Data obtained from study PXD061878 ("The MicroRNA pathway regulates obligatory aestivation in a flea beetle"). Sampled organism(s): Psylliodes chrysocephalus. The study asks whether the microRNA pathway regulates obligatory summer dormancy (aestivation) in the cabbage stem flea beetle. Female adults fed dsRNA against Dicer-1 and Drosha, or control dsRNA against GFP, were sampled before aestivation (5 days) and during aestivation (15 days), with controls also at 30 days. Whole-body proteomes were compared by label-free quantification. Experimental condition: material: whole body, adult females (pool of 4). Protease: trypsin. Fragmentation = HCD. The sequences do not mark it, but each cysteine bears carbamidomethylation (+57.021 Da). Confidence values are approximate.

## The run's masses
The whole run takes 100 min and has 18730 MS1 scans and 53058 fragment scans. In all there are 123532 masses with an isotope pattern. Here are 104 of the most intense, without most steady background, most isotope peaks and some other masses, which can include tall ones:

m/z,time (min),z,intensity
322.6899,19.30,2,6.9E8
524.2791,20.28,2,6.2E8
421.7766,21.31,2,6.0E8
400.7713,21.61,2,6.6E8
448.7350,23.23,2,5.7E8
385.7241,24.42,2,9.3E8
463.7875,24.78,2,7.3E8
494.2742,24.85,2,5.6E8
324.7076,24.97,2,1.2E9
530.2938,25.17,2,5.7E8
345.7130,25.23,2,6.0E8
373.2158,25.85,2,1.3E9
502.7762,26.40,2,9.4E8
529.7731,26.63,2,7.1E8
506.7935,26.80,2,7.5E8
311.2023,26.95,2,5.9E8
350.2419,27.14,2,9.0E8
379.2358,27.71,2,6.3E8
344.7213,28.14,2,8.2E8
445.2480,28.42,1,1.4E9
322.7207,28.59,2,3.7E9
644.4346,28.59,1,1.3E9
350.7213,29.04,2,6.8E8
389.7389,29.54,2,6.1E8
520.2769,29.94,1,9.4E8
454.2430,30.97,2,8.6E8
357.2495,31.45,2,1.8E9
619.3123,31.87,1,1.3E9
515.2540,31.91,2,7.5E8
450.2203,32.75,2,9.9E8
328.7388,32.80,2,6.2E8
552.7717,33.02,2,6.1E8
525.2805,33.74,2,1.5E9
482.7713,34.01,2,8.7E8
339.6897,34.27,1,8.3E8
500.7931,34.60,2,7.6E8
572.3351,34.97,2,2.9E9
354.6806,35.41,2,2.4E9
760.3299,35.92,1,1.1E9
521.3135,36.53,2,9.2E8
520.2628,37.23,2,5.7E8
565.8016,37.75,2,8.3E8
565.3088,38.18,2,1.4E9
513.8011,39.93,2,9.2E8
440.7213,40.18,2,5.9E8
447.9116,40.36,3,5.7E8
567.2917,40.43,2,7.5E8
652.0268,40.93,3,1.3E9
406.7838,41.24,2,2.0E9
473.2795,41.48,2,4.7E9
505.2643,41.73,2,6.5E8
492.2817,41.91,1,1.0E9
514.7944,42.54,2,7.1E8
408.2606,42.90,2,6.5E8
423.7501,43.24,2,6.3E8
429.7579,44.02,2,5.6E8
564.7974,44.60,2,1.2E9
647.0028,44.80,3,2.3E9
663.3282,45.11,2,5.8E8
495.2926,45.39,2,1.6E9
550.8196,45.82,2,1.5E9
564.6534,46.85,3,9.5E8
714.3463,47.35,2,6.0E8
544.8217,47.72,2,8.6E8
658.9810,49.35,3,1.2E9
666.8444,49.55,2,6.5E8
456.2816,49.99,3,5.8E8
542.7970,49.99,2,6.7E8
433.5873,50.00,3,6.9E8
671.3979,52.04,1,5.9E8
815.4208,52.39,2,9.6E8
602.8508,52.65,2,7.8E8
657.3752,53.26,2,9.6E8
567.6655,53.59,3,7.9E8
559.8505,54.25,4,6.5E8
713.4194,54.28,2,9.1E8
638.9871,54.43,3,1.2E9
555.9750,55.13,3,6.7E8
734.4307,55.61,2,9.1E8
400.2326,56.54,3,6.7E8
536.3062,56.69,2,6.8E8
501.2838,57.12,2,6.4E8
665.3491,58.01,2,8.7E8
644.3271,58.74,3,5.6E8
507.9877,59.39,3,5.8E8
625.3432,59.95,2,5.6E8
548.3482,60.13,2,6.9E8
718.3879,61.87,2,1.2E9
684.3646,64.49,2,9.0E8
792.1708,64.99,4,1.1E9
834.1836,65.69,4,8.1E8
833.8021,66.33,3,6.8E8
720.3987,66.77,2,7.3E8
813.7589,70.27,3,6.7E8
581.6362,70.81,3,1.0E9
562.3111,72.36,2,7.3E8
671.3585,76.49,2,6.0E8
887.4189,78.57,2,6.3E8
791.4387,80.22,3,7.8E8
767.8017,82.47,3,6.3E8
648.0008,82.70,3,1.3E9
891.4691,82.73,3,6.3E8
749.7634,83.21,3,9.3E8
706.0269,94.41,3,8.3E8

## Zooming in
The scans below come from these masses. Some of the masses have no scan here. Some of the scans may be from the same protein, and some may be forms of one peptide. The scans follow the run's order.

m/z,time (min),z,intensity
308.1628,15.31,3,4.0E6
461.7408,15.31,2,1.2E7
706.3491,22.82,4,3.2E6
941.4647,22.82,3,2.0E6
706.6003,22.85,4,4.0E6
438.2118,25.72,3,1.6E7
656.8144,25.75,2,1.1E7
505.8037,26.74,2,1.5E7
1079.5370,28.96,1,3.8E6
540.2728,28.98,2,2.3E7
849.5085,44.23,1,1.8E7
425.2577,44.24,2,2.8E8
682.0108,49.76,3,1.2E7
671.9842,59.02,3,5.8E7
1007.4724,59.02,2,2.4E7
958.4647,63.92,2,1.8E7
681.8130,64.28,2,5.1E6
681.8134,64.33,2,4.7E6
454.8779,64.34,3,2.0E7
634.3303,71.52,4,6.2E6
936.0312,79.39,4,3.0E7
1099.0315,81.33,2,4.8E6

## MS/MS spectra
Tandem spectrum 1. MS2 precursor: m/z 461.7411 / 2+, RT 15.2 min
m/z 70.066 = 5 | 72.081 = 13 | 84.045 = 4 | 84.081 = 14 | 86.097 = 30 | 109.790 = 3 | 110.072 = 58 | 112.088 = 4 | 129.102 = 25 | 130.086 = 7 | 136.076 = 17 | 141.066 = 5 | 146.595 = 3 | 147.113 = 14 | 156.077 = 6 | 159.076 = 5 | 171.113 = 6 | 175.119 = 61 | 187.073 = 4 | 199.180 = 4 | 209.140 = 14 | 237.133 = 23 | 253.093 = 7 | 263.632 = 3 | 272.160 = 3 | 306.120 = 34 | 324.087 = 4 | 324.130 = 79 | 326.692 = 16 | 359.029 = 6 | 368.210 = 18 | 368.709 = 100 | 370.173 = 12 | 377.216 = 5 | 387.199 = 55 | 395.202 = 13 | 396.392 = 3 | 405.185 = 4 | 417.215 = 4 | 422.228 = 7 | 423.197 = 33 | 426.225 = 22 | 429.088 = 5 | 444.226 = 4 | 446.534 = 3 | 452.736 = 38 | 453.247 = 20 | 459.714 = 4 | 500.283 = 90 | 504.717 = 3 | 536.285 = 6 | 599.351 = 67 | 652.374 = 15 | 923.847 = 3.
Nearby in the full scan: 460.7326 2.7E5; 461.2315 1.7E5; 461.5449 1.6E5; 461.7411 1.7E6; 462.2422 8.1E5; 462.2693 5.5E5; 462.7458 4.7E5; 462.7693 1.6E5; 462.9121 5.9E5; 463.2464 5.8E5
Annotation: 175.119: y1, 387.199: y3, 500.283: y4, 599.351: y5, 368.709: y6++, 426.225: y7++, 187.073: b2, 324.130: b3, 423.197: b4, 536.285: b5, 370.173: y3-NH3, 417.215: y7-H2O++, 306.120: b3-H2O, 405.185: b4-H2O, 159.076: a2, 395.202: a4, 452.736: precursor-H2O++, 209.140: internal HV-CO, 237.133: internal HV, 253.093: internal DH, 70.066: Imm-P, 72.081: Imm-V, 86.097: Imm-L/I, 110.072: Imm-H, 112.088: Imm-R-NH3
Candidate: ADHVIPDR
Conf.: 99%
From: glutamate dehydrogenase [NAD(P)(+)] (PSYICH_LOCUS13718, A0A9P0D849)

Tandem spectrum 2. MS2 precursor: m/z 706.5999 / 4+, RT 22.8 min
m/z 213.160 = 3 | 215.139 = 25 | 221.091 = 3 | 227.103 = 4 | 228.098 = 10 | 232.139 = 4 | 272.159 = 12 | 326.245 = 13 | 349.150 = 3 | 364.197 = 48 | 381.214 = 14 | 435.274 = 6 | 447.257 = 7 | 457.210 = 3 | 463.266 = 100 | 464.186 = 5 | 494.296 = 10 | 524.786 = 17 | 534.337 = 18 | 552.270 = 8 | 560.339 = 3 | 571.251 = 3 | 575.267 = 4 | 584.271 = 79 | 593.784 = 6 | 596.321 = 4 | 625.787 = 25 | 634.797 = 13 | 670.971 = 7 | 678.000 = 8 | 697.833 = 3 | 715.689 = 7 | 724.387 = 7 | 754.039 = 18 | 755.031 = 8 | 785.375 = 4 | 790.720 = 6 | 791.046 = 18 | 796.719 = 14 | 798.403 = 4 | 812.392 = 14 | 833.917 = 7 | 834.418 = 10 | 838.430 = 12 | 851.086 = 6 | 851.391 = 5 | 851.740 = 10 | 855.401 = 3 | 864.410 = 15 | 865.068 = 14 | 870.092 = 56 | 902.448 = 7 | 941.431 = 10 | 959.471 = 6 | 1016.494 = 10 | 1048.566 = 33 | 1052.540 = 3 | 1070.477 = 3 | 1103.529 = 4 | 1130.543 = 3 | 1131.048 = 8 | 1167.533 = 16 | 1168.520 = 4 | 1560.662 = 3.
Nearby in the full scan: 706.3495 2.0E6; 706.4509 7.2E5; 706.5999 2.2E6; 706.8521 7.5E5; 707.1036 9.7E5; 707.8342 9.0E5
Annotation: 232.139: y2, 596.321: y6, 724.387: y7, 838.430: y8, 1048.566: y10, 524.786: y10++, 798.403: y15++, 833.917: y16++, 902.448: y17++, 959.471: y18++, 1016.494: y19++, 678.000: y19+++, 715.689: y20+++, 1130.543: y21++, 754.039: y21+++, 796.719: y22+++, 851.086: y23+++, 870.092: y24+++, 215.139: b2, 272.159: b3, 864.410: b24+++, 349.150: internal GYQ, 834.418: y16++ M+1, 1131.048: y21++ M+1
Candidate: TIGYQDINNHACTTGKPINQGGIHGR at M+1
Conf.: 98%
From: glutamate dehydrogenase [NAD(P)(+)] (PSYICH_LOCUS13718, A0A9P0D849)

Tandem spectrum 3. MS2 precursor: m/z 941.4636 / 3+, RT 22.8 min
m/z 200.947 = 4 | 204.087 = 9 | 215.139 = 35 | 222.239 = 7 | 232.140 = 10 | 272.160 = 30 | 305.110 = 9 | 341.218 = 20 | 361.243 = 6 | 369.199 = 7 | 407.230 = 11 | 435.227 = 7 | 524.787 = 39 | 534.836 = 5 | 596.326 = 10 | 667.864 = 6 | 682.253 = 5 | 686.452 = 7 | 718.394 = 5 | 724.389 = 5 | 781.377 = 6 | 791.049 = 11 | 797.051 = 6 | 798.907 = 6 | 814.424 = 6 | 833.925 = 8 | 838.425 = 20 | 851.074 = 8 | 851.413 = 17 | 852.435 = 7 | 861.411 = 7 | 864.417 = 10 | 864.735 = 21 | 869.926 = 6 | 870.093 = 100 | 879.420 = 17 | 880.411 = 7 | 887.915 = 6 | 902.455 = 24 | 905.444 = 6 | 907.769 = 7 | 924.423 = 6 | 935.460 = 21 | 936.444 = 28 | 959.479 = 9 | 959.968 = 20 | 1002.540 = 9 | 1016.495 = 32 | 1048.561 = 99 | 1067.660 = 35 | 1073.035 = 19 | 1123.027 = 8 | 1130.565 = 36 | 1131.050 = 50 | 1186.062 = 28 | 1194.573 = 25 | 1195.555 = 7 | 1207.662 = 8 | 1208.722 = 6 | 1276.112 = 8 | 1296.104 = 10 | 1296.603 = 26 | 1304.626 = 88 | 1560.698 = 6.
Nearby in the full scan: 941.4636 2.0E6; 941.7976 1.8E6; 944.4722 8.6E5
Annotation: 232.140: y2, 369.199: y3, 596.326: y6, 724.389: y7, 838.425: y8, 1048.561: y10, 524.787: y10++, 667.864: y13++, 718.394: y14++, 833.925: y16++, 902.455: y17++, 959.479: y18++, 1016.495: y19++, 1073.035: y20++, 1130.565: y21++, 1194.573: y22++, 1276.112: y23++, 851.074: y23+++, 1304.626: y24++, 215.139: b2, 272.160: b3, 435.227: b4, 905.444: b8, 887.915: b16++, 936.444: b17++, 1296.104: b24++, 1186.062: y22-NH3++, 407.230: a4, 935.460: precursor-H2O+++, 851.413: y23+++ M+1, 1296.603: b24++ M+1
Candidate: TIGYQDINNHACTTGKPINQGGIHGR
Conf.: 99%
From: glutamate dehydrogenase [NAD(P)(+)] (PSYICH_LOCUS13718, A0A9P0D849)

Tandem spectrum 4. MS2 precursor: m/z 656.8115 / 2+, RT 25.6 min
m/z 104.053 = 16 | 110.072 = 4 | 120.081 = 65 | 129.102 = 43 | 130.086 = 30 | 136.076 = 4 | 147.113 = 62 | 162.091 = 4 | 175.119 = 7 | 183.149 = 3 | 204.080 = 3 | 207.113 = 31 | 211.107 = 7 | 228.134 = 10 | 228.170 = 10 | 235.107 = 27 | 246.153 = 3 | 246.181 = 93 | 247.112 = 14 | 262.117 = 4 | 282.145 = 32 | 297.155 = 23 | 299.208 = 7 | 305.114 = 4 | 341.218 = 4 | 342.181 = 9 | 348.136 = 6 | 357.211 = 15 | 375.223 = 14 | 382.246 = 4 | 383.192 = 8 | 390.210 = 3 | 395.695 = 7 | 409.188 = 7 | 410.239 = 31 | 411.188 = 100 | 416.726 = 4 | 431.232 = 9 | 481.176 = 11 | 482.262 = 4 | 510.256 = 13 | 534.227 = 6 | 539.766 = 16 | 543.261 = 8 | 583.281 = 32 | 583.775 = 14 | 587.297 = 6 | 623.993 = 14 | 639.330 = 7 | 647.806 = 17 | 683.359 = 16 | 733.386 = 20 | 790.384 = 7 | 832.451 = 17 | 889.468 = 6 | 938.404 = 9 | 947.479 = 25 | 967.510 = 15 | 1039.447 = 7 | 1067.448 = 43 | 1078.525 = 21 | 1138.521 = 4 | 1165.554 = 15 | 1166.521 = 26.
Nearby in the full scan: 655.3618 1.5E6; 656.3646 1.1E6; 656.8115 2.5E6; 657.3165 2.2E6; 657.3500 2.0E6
Annotation: 147.113: y1, 246.181: y2, 375.223: y3, 733.386: y6, 832.451: y7, 416.726: y7++, 947.479: y8, 1078.525: y9, 539.766: y9++, 1165.554: y10, 583.281: y10++, 235.107: b2, 481.176: b4, 938.404: b8, 1067.448: b9, 534.227: b9++, 1166.521: b10, 129.102: y1-H2O, 130.086: y1-NH3, 228.170: y2-H2O, 357.211: y3-H2O, 348.136: b3-H2O, 207.113: a2, 1039.447: a9, 1138.521: a10, 647.806: precursor-H2O++, 104.053: Imm-M, 120.081: Imm-F
Candidate: FSMDVSRDEVK
Conf.: 99%
From: glutamate dehydrogenase [NAD(P)(+)] (PSYICH_LOCUS13718, A0A9P0D849)

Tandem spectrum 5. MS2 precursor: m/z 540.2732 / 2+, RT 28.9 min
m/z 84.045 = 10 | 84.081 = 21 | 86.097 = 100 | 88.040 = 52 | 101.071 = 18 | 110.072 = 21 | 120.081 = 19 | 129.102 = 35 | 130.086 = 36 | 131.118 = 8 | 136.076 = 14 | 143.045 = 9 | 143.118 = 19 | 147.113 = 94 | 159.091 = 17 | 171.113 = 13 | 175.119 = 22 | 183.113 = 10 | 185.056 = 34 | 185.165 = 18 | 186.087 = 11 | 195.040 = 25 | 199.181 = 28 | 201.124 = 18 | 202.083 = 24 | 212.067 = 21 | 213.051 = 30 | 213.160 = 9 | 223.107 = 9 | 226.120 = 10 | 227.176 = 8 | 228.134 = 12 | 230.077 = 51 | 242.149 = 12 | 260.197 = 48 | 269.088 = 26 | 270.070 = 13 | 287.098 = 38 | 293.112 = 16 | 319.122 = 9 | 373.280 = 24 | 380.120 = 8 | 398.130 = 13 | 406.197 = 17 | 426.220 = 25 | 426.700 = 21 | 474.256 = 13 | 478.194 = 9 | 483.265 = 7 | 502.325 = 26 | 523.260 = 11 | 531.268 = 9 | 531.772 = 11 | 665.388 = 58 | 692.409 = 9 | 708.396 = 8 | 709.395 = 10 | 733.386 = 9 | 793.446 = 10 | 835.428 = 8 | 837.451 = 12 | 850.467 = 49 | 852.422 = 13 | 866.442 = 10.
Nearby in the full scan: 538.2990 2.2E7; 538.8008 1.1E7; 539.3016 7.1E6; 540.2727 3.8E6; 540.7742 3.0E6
Annotation: 147.113: y1, 260.197: y2, 373.280: y3, 502.325: y4, 665.388: y5, 793.446: y6, 850.467: y7, 230.077: b2, 287.098: b3, 129.102: y1-H2O, 130.086: y1-NH3, 212.067: b2-H2O, 213.051: b2-NH3, 269.088: b3-H2O, 270.070: b3-NH3, 398.130: b4-NH3, 88.040: a1, 202.083: a2, 531.268: precursor-H2O++, 186.087: internal GQ, 199.181: internal II-CO, 227.176: internal II, 293.112: internal YE, 406.197: internal YEI, 478.194: internal GQYE, 84.045: Imm-E-H2O, 84.081: Imm-K-NH3, 86.097: Imm-L/I, 101.071: Imm-Q, 136.076: Imm-Y, 531.772: precursor-H2O++ M+1
Candidate: DNGQYEIIK
Conf.: 99%
From: glutamate dehydrogenase [NAD(P)(+)] (PSYICH_LOCUS13718, A0A9P0D849)

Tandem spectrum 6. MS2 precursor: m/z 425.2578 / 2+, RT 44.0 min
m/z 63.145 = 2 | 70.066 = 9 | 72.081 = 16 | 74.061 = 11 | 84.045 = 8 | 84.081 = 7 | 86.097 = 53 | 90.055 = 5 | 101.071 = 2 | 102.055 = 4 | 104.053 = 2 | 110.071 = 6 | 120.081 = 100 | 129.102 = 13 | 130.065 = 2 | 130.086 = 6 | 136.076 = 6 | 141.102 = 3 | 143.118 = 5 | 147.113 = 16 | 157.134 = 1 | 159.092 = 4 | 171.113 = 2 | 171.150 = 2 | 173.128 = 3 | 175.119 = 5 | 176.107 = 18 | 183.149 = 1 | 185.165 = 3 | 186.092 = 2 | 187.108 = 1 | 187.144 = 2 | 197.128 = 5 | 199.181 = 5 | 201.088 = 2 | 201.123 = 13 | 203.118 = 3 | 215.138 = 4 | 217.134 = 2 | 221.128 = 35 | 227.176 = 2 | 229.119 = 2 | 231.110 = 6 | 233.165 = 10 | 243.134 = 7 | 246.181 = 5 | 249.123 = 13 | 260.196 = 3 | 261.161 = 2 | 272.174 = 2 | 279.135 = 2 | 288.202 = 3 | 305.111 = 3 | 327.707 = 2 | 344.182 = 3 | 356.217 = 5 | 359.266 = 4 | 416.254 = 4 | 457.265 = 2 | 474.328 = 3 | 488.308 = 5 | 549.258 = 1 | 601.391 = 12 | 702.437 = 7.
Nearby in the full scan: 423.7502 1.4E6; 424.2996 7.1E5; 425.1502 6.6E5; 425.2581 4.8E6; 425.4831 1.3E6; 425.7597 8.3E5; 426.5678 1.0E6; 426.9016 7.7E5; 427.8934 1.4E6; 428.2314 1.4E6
Annotation: 147.113: y1, 246.181: y2, 359.266: y3, 488.308: y4, 601.391: y5, 702.437: y6, 249.123: b2, 129.102: y1-H2O, 130.086: y1-NH3, 231.110: b2-H2O, 221.128: a2, 416.254: precursor-H2O++, 187.144: internal TL-CO, 197.128: internal TL-H2O, 215.138: internal TL, 243.134: internal LE, 344.182: internal TLE, 356.217: internal LEL, 457.265: internal TLEL, 72.081: Imm-V, 74.061: Imm-T, 84.045: Imm-E-H2O, 84.081: Imm-K-NH3, 86.097: Imm-L/I, 102.055: Imm-E, 120.081: Imm-F
Candidate: FTLELVK
Conf.: 99%
From: glutamate dehydrogenase [NAD(P)(+)] (PSYICH_LOCUS13718, A0A9P0D849)

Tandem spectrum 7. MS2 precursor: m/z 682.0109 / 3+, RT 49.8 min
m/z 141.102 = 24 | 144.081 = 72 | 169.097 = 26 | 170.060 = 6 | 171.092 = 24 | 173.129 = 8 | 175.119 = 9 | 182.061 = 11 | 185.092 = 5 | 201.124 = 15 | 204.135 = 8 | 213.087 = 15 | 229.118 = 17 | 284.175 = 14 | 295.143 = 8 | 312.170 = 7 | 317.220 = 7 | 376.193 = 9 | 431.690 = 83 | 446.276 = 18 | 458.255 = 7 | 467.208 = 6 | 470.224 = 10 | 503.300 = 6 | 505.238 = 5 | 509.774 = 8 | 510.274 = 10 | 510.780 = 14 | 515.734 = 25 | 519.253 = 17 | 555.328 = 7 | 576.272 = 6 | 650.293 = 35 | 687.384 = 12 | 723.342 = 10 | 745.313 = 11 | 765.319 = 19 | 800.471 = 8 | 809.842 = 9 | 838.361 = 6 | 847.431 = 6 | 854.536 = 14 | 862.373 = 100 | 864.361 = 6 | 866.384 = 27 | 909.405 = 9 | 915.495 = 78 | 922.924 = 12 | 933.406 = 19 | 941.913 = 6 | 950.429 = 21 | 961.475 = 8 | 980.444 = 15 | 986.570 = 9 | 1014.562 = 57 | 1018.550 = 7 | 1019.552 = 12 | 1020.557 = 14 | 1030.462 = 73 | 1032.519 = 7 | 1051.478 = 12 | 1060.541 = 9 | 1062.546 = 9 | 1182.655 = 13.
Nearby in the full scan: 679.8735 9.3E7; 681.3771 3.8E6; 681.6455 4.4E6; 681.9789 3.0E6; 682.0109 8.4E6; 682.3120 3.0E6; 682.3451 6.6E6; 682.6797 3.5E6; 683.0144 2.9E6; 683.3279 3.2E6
Annotation: 175.119: y1, 519.253: y5, 650.293: y6, 765.319: y7, 862.373: y8, 431.690: y8++, 933.406: y9, 467.208: y9++, 1030.462: y10, 515.734: y10++, 446.276: b4, 503.300: b5, 687.384: b7, 800.471: b8, 915.495: b9, 458.255: b9++, 1014.562: b10, 1182.655: b12, 169.097: b2-NH3, 986.570: a10, 173.129: internal SI-CO, 185.092: internal PS, 201.124: internal SI, 213.087: internal PD, 229.118: internal ID
Candidate: KGFIGPSIDVPAPDMGTGER
Conf.: 99%
From: glutamate dehydrogenase [NAD(P)(+)] (PSYICH_LOCUS13718, A0A9P0D849)

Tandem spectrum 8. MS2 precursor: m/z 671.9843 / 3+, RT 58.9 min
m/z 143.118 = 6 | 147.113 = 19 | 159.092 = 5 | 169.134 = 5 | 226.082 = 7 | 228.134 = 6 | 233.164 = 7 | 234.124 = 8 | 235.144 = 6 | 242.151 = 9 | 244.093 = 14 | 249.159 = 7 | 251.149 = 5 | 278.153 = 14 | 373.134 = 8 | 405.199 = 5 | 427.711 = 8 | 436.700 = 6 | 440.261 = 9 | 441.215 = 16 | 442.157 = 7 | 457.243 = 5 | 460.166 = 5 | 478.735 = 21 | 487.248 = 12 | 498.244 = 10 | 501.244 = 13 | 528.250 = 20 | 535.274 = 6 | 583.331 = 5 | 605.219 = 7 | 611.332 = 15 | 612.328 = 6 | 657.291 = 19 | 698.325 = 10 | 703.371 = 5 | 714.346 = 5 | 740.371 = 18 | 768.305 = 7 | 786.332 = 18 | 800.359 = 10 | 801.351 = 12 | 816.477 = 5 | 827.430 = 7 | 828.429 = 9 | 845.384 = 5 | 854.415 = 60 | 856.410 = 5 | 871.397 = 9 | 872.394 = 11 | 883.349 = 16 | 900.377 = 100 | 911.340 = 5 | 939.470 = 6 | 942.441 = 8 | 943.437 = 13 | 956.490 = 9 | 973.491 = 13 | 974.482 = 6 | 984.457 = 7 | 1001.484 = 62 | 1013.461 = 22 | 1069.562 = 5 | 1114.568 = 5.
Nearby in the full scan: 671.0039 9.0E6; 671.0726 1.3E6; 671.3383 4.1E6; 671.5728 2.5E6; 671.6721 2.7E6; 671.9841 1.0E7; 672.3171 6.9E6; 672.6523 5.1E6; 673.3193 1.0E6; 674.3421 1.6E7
Annotation: 147.113: y1, 278.153: y2, 441.215: y3, 528.250: y4, 657.291: y5, 786.332: y6, 900.377: y7, 1013.461: y8, 498.244: b5, 611.332: b6, 740.371: b7, 854.415: b8, 427.711: b8++, 1001.484: b9, 501.244: b9++, 1114.568: b10, 883.349: y7-NH3, 984.457: b9-NH3, 583.331: a6, 973.491: a9, 226.082: internal EN-H2O, 228.134: internal IN, 244.093: internal EN, 373.134: internal NEE, 460.166: internal NEES
Candidate: GVFHGIENFINEESYMK
Conf.: 99%
From: glutamate dehydrogenase [NAD(P)(+)] (PSYICH_LOCUS13718, A0A9P0D849)

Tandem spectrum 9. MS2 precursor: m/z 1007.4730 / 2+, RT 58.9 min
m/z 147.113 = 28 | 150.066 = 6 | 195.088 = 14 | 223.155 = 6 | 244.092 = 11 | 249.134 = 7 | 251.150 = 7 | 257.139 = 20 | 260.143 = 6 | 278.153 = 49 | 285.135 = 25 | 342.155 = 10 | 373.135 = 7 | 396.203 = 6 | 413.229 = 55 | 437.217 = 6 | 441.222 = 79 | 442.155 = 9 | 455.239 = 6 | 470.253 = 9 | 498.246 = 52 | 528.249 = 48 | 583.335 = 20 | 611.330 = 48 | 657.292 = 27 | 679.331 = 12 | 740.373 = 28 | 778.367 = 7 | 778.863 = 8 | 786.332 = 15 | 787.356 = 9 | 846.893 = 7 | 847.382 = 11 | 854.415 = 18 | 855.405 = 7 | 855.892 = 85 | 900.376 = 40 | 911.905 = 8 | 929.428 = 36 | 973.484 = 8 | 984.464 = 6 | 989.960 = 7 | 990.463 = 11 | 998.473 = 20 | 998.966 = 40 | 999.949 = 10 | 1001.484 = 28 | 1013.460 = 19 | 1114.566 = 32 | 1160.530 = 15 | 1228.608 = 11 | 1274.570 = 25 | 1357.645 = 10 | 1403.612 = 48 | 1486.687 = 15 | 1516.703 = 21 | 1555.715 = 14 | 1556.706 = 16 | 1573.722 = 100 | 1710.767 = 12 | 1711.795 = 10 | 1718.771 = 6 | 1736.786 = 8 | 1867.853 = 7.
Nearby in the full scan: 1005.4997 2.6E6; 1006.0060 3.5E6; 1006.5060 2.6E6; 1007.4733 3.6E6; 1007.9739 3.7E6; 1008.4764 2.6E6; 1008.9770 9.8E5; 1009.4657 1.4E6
Same neutral mass as scan 8, at another charge and at about the same time. Shared peaks include scan 8's b10, y1, y2, y4, y5, y6, y7 and y8.
Annotation: 147.113: y1, 278.153: y2, 528.249: y4, 657.292: y5, 786.332: y6, 900.376: y7, 1013.460: y8, 1160.530: y9, 1274.570: y10, 1403.612: y11, 1516.703: y12, 1710.767: y14, 855.892: y14++, 929.428: y15++, 441.222: b4, 498.246: b5, 611.330: b6, 740.373: b7, 854.415: b8, 1001.484: b9, 1114.566: b10, 1228.608: b11, 1357.645: b12, 679.331: b12++, 1486.687: b13, 1573.722: b14, 1736.786: b15, 260.143: y2-H2O, 846.893: y14-H2O++, 847.382: y14-NH3++, 984.464: b9-NH3, 1555.715: b14-H2O, 1556.706: b14-NH3, 778.367: b14-H2O++, 1718.771: b15-H2O, 413.229: a4, 470.253: a5, 583.335: a6, 973.484: a9, 998.473: precursor-H2O++, 998.966: precursor-NH3++, 195.088: internal HG, 244.092: internal EN, 257.139: internal FH-CO, 285.135: internal FH, 342.155: internal FHG, 373.135: internal NEE, 437.217: internal HGIE, 455.239: internal FHGI, 778.863: b14-H2O++ M+1
Candidate: GVFHGIENFINEESYMK
Conf.: 99%
From: glutamate dehydrogenase [NAD(P)(+)] (PSYICH_LOCUS13718, A0A9P0D849)

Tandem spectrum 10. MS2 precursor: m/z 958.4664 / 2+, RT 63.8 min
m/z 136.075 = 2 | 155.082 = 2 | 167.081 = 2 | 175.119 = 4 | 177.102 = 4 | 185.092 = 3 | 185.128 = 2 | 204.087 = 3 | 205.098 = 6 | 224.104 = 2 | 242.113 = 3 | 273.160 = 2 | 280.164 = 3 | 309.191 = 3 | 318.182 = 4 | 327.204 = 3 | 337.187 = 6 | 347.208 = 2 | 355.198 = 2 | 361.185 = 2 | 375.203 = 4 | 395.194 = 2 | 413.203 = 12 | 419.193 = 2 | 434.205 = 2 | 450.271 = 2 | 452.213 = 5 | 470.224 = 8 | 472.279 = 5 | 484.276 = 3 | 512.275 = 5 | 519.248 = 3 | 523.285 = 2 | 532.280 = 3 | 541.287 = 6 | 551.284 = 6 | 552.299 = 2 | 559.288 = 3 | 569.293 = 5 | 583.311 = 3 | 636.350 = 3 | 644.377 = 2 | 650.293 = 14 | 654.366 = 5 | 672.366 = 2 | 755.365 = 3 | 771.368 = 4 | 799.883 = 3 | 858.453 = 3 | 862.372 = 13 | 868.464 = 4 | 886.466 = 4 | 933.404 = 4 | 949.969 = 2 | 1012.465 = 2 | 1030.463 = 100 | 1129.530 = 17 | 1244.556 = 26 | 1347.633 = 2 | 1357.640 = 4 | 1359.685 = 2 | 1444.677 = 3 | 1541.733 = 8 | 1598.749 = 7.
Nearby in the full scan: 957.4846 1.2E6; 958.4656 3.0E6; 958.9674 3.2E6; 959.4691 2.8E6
Relative to scan 7, this peptide measures about 128.09 Da lighter. Shared peaks include scan 7's y1, y5, y6, y8, y9 and y10. Shifted by that mass: that scan's b4 to 318.182 (b3 here), b5 to 375.203 (b4 here), b7 to 559.288 (b6 here), b8 to 672.366 (b7 here), b10 to 886.466 (b9 here).
Annotation: 175.119: y1, 361.185: y3, 519.248: y5, 650.293: y6, 862.372: y8, 933.404: y9, 1030.463: y10, 1129.530: y11, 1244.556: y12, 1357.640: y13, 1444.677: y14, 1541.733: y15, 771.368: y15++, 1598.749: y16, 799.883: y16++, 205.098: b2, 318.182: b3, 375.203: b4, 559.288: b6, 672.366: b7, 886.466: b9, 654.366: b7-H2O, 868.464: b9-H2O, 177.102: a2, 347.208: a4, 644.377: a7, 155.082: internal GP, 167.081: internal PS-H2O, 185.092: internal PS, 224.104: internal GPS-H2O, 242.113: internal GPS, 355.198: internal IGPS, 413.203: internal PSID, 512.275: internal PSIDV
Candidate: GFIGPSIDVPAPDMGTGER
Conf.: 99%
From: glutamate dehydrogenase [NAD(P)(+)] (PSYICH_LOCUS13718, A0A9P0D849)

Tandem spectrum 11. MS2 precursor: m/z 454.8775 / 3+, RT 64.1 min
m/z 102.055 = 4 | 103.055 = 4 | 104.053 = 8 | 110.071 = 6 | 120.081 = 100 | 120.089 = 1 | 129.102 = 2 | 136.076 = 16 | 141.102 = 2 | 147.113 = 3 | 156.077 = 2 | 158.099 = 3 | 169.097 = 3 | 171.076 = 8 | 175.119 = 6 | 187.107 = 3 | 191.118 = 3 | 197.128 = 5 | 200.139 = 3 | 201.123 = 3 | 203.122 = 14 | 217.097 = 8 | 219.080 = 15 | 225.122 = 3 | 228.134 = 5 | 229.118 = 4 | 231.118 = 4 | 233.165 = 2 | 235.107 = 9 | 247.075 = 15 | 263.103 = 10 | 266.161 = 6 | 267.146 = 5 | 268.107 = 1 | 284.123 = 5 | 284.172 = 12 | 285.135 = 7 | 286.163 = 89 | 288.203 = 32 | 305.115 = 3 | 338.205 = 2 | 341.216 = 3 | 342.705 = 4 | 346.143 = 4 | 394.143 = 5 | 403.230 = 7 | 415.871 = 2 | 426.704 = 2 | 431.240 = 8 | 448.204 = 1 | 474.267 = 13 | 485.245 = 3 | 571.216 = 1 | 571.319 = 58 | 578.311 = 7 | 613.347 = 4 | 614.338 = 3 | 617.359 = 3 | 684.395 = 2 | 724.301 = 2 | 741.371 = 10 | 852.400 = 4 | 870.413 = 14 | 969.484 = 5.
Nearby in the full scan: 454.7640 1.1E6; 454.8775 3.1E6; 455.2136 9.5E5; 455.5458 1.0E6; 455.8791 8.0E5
Annotation: 147.113: y1, 284.172: y2, 431.240: y3, 578.311: y4, 741.371: y5, 870.413: y6, 969.484: y7, 485.245: y7++, 263.103: b2, 394.143: b3, 129.102: y1-H2O, 266.161: y2-H2O, 267.146: y2-NH3, 852.400: y6-H2O, 426.704: y6-H2O++, 235.107: a2, 346.143: internal DMV, 102.055: Imm-E, 104.053: Imm-M, 110.071: Imm-H, 120.081: Imm-F, 136.076: Imm-Y
Candidate: FDMVEYFFHK
Conf.: 99%
From: glutamate dehydrogenase [NAD(P)(+)] (PSYICH_LOCUS13718, A0A9P0D849)

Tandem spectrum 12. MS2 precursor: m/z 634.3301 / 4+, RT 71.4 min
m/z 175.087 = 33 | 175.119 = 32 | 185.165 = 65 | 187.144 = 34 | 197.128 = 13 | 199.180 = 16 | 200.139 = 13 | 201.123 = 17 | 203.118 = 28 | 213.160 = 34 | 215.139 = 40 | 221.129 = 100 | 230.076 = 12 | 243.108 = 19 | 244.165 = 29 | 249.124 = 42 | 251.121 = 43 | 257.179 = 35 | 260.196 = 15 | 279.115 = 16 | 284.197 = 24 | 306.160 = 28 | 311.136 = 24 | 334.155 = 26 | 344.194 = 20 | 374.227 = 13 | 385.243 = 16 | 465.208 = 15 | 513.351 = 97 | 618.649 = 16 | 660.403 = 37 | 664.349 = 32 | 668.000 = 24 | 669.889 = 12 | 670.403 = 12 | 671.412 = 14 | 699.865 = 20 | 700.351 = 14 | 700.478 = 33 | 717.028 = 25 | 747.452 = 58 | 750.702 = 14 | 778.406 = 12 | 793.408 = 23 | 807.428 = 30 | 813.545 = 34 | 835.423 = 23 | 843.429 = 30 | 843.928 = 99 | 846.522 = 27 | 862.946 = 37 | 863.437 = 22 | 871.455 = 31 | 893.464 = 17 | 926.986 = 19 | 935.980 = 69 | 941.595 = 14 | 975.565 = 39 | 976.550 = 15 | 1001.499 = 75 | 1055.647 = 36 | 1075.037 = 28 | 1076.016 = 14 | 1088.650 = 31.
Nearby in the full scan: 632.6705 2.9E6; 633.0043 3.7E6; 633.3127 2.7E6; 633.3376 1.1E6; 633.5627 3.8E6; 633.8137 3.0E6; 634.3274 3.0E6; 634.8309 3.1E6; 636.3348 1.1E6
Annotation: 175.119: y1, 513.351: y4, 257.179: y4++, 747.452: y6, 374.227: y6++, 846.522: y7, 975.565: y8, 1088.650: y9, 669.889: y11++, 807.428: y13++, 871.455: y14++, 935.980: y15++, 1001.499: y16++, 668.000: y16+++, 1075.037: y17++, 717.028: y17+++, 750.702: y18+++, 284.197: b3, 385.243: b4, 200.139: y3-NH3++, 862.946: y14-NH3++, 926.986: y15-H2O++
Candidate: GILTFMEQCDHIIEVSFPIKR at M+1
Conf.: 99%
From: glutamate dehydrogenase [NAD(P)(+)] (PSYICH_LOCUS13718, A0A9P0D849)

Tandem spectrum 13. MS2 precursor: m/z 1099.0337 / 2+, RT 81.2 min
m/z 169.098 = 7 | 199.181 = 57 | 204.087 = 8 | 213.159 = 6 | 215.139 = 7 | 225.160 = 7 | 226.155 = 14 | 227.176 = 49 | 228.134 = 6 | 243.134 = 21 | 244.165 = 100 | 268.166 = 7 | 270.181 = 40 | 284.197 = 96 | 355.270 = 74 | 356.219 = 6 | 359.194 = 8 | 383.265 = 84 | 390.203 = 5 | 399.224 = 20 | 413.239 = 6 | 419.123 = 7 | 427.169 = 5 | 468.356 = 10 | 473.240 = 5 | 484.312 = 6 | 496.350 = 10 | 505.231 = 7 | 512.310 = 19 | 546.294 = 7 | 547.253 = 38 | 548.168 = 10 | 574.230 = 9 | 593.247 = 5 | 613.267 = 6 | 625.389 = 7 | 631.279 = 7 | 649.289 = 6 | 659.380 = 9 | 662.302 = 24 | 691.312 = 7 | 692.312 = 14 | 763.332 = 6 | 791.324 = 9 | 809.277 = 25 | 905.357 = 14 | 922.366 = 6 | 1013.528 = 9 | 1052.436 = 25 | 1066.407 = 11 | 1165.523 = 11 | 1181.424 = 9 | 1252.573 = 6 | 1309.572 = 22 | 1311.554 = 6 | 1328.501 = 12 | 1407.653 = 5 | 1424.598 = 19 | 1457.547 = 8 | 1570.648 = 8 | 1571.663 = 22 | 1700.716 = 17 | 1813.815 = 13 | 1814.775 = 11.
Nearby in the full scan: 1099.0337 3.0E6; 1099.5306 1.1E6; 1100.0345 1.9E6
Annotation: 244.165: y2, 359.194: y3, 547.253: y5, 791.324: y7, 905.357: y8, 1052.436: y9, 1165.523: y10, 1309.572: y12, 1424.598: y13, 1571.663: y14, 1700.716: y15, 1813.815: y16, 227.176: b2, 284.197: b3, 383.265: b4, 496.350: b5, 625.389: b6, 226.155: y2-H2O, 1013.528: b10-H2O, 199.181: a2, 355.270: a4, 468.356: a5, 213.159: internal VI, 215.139: internal IE-CO, 243.134: internal IE, 270.181: internal IGV, 390.203: internal IEF, 399.224: internal GVIE, 419.123: internal N(+0.98)GMD, 505.231: internal IEFD
Candidate: IIGVIEFDGSIFNEN(+0.98)GMDPK at M+1
Conf.: 85%
From: glutamate dehydrogenase [NAD(P)(+)] (PSYICH_LOCUS13718, A0A9P0D849)

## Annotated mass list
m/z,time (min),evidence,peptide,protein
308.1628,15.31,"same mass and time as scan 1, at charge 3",ADHVIPDR,glutamate dehydrogenase [NAD(P)(+)] (A0A9P0D849)
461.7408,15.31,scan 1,ADHVIPDR,glutamate dehydrogenase [NAD(P)(+)] (A0A9P0D849)
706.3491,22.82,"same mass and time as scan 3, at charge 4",TIGYQDINNHACTTGKPINQGGIHGR,glutamate dehydrogenase [NAD(P)(+)] (A0A9P0D849)
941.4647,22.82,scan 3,TIGYQDINNHACTTGKPINQGGIHGR,glutamate dehydrogenase [NAD(P)(+)] (A0A9P0D849)
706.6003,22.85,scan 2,TIGYQDINNHACTTGKPINQGGIHGR at M+1,glutamate dehydrogenase [NAD(P)(+)] (A0A9P0D849)
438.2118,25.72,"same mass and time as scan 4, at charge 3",FSMDVSRDEVK,glutamate dehydrogenase [NAD(P)(+)] (A0A9P0D849)
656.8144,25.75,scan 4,FSMDVSRDEVK,glutamate dehydrogenase [NAD(P)(+)] (A0A9P0D849)
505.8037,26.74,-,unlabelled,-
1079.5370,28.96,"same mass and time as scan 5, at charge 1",DNGQYEIIK,glutamate dehydrogenase [NAD(P)(+)] (A0A9P0D849)
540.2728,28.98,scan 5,DNGQYEIIK,glutamate dehydrogenase [NAD(P)(+)] (A0A9P0D849)
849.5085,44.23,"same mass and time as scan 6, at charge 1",FTLELVK,glutamate dehydrogenase [NAD(P)(+)] (A0A9P0D849)
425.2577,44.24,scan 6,FTLELVK,glutamate dehydrogenase [NAD(P)(+)] (A0A9P0D849)
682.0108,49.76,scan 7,KGFIGPSIDVPAPDMGTGER,glutamate dehydrogenase [NAD(P)(+)] (A0A9P0D849)
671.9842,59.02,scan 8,GVFHGIENFINEESYMK,glutamate dehydrogenase [NAD(P)(+)] (A0A9P0D849)
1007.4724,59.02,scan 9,GVFHGIENFINEESYMK,glutamate dehydrogenase [NAD(P)(+)] (A0A9P0D849)
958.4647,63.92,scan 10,GFIGPSIDVPAPDMGTGER,glutamate dehydrogenase [NAD(P)(+)] (A0A9P0D849)
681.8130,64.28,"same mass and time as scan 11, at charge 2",FDMVEYFFHK,glutamate dehydrogenase [NAD(P)(+)] (A0A9P0D849)
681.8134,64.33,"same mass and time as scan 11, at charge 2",FDMVEYFFHK,glutamate dehydrogenase [NAD(P)(+)] (A0A9P0D849)
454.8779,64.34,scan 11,FDMVEYFFHK,glutamate dehydrogenase [NAD(P)(+)] (A0A9P0D849)
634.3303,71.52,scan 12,GILTFMEQCDHIIEVSFPIKR at M+1,glutamate dehydrogenase [NAD(P)(+)] (A0A9P0D849)
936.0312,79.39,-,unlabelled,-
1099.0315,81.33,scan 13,IIGVIEFDGSIFNEN(+0.98)GMDPK at M+1,glutamate dehydrogenase [NAD(P)(+)] (A0A9P0D849)

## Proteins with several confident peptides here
- Scans 1, 2, 3, 4, 5, 6, 7, 8, 9, 10, 11, 12 and 13: 11 peptides of glutamate dehydrogenase [NAD(P)(+)] (PSYICH_LOCUS13718, A0A9P0D849). These scans cover residues 40-47, 60-69, 101-130, 149-159, 202-228, 240-265, 272-288 and 324-343 of its 553 residues.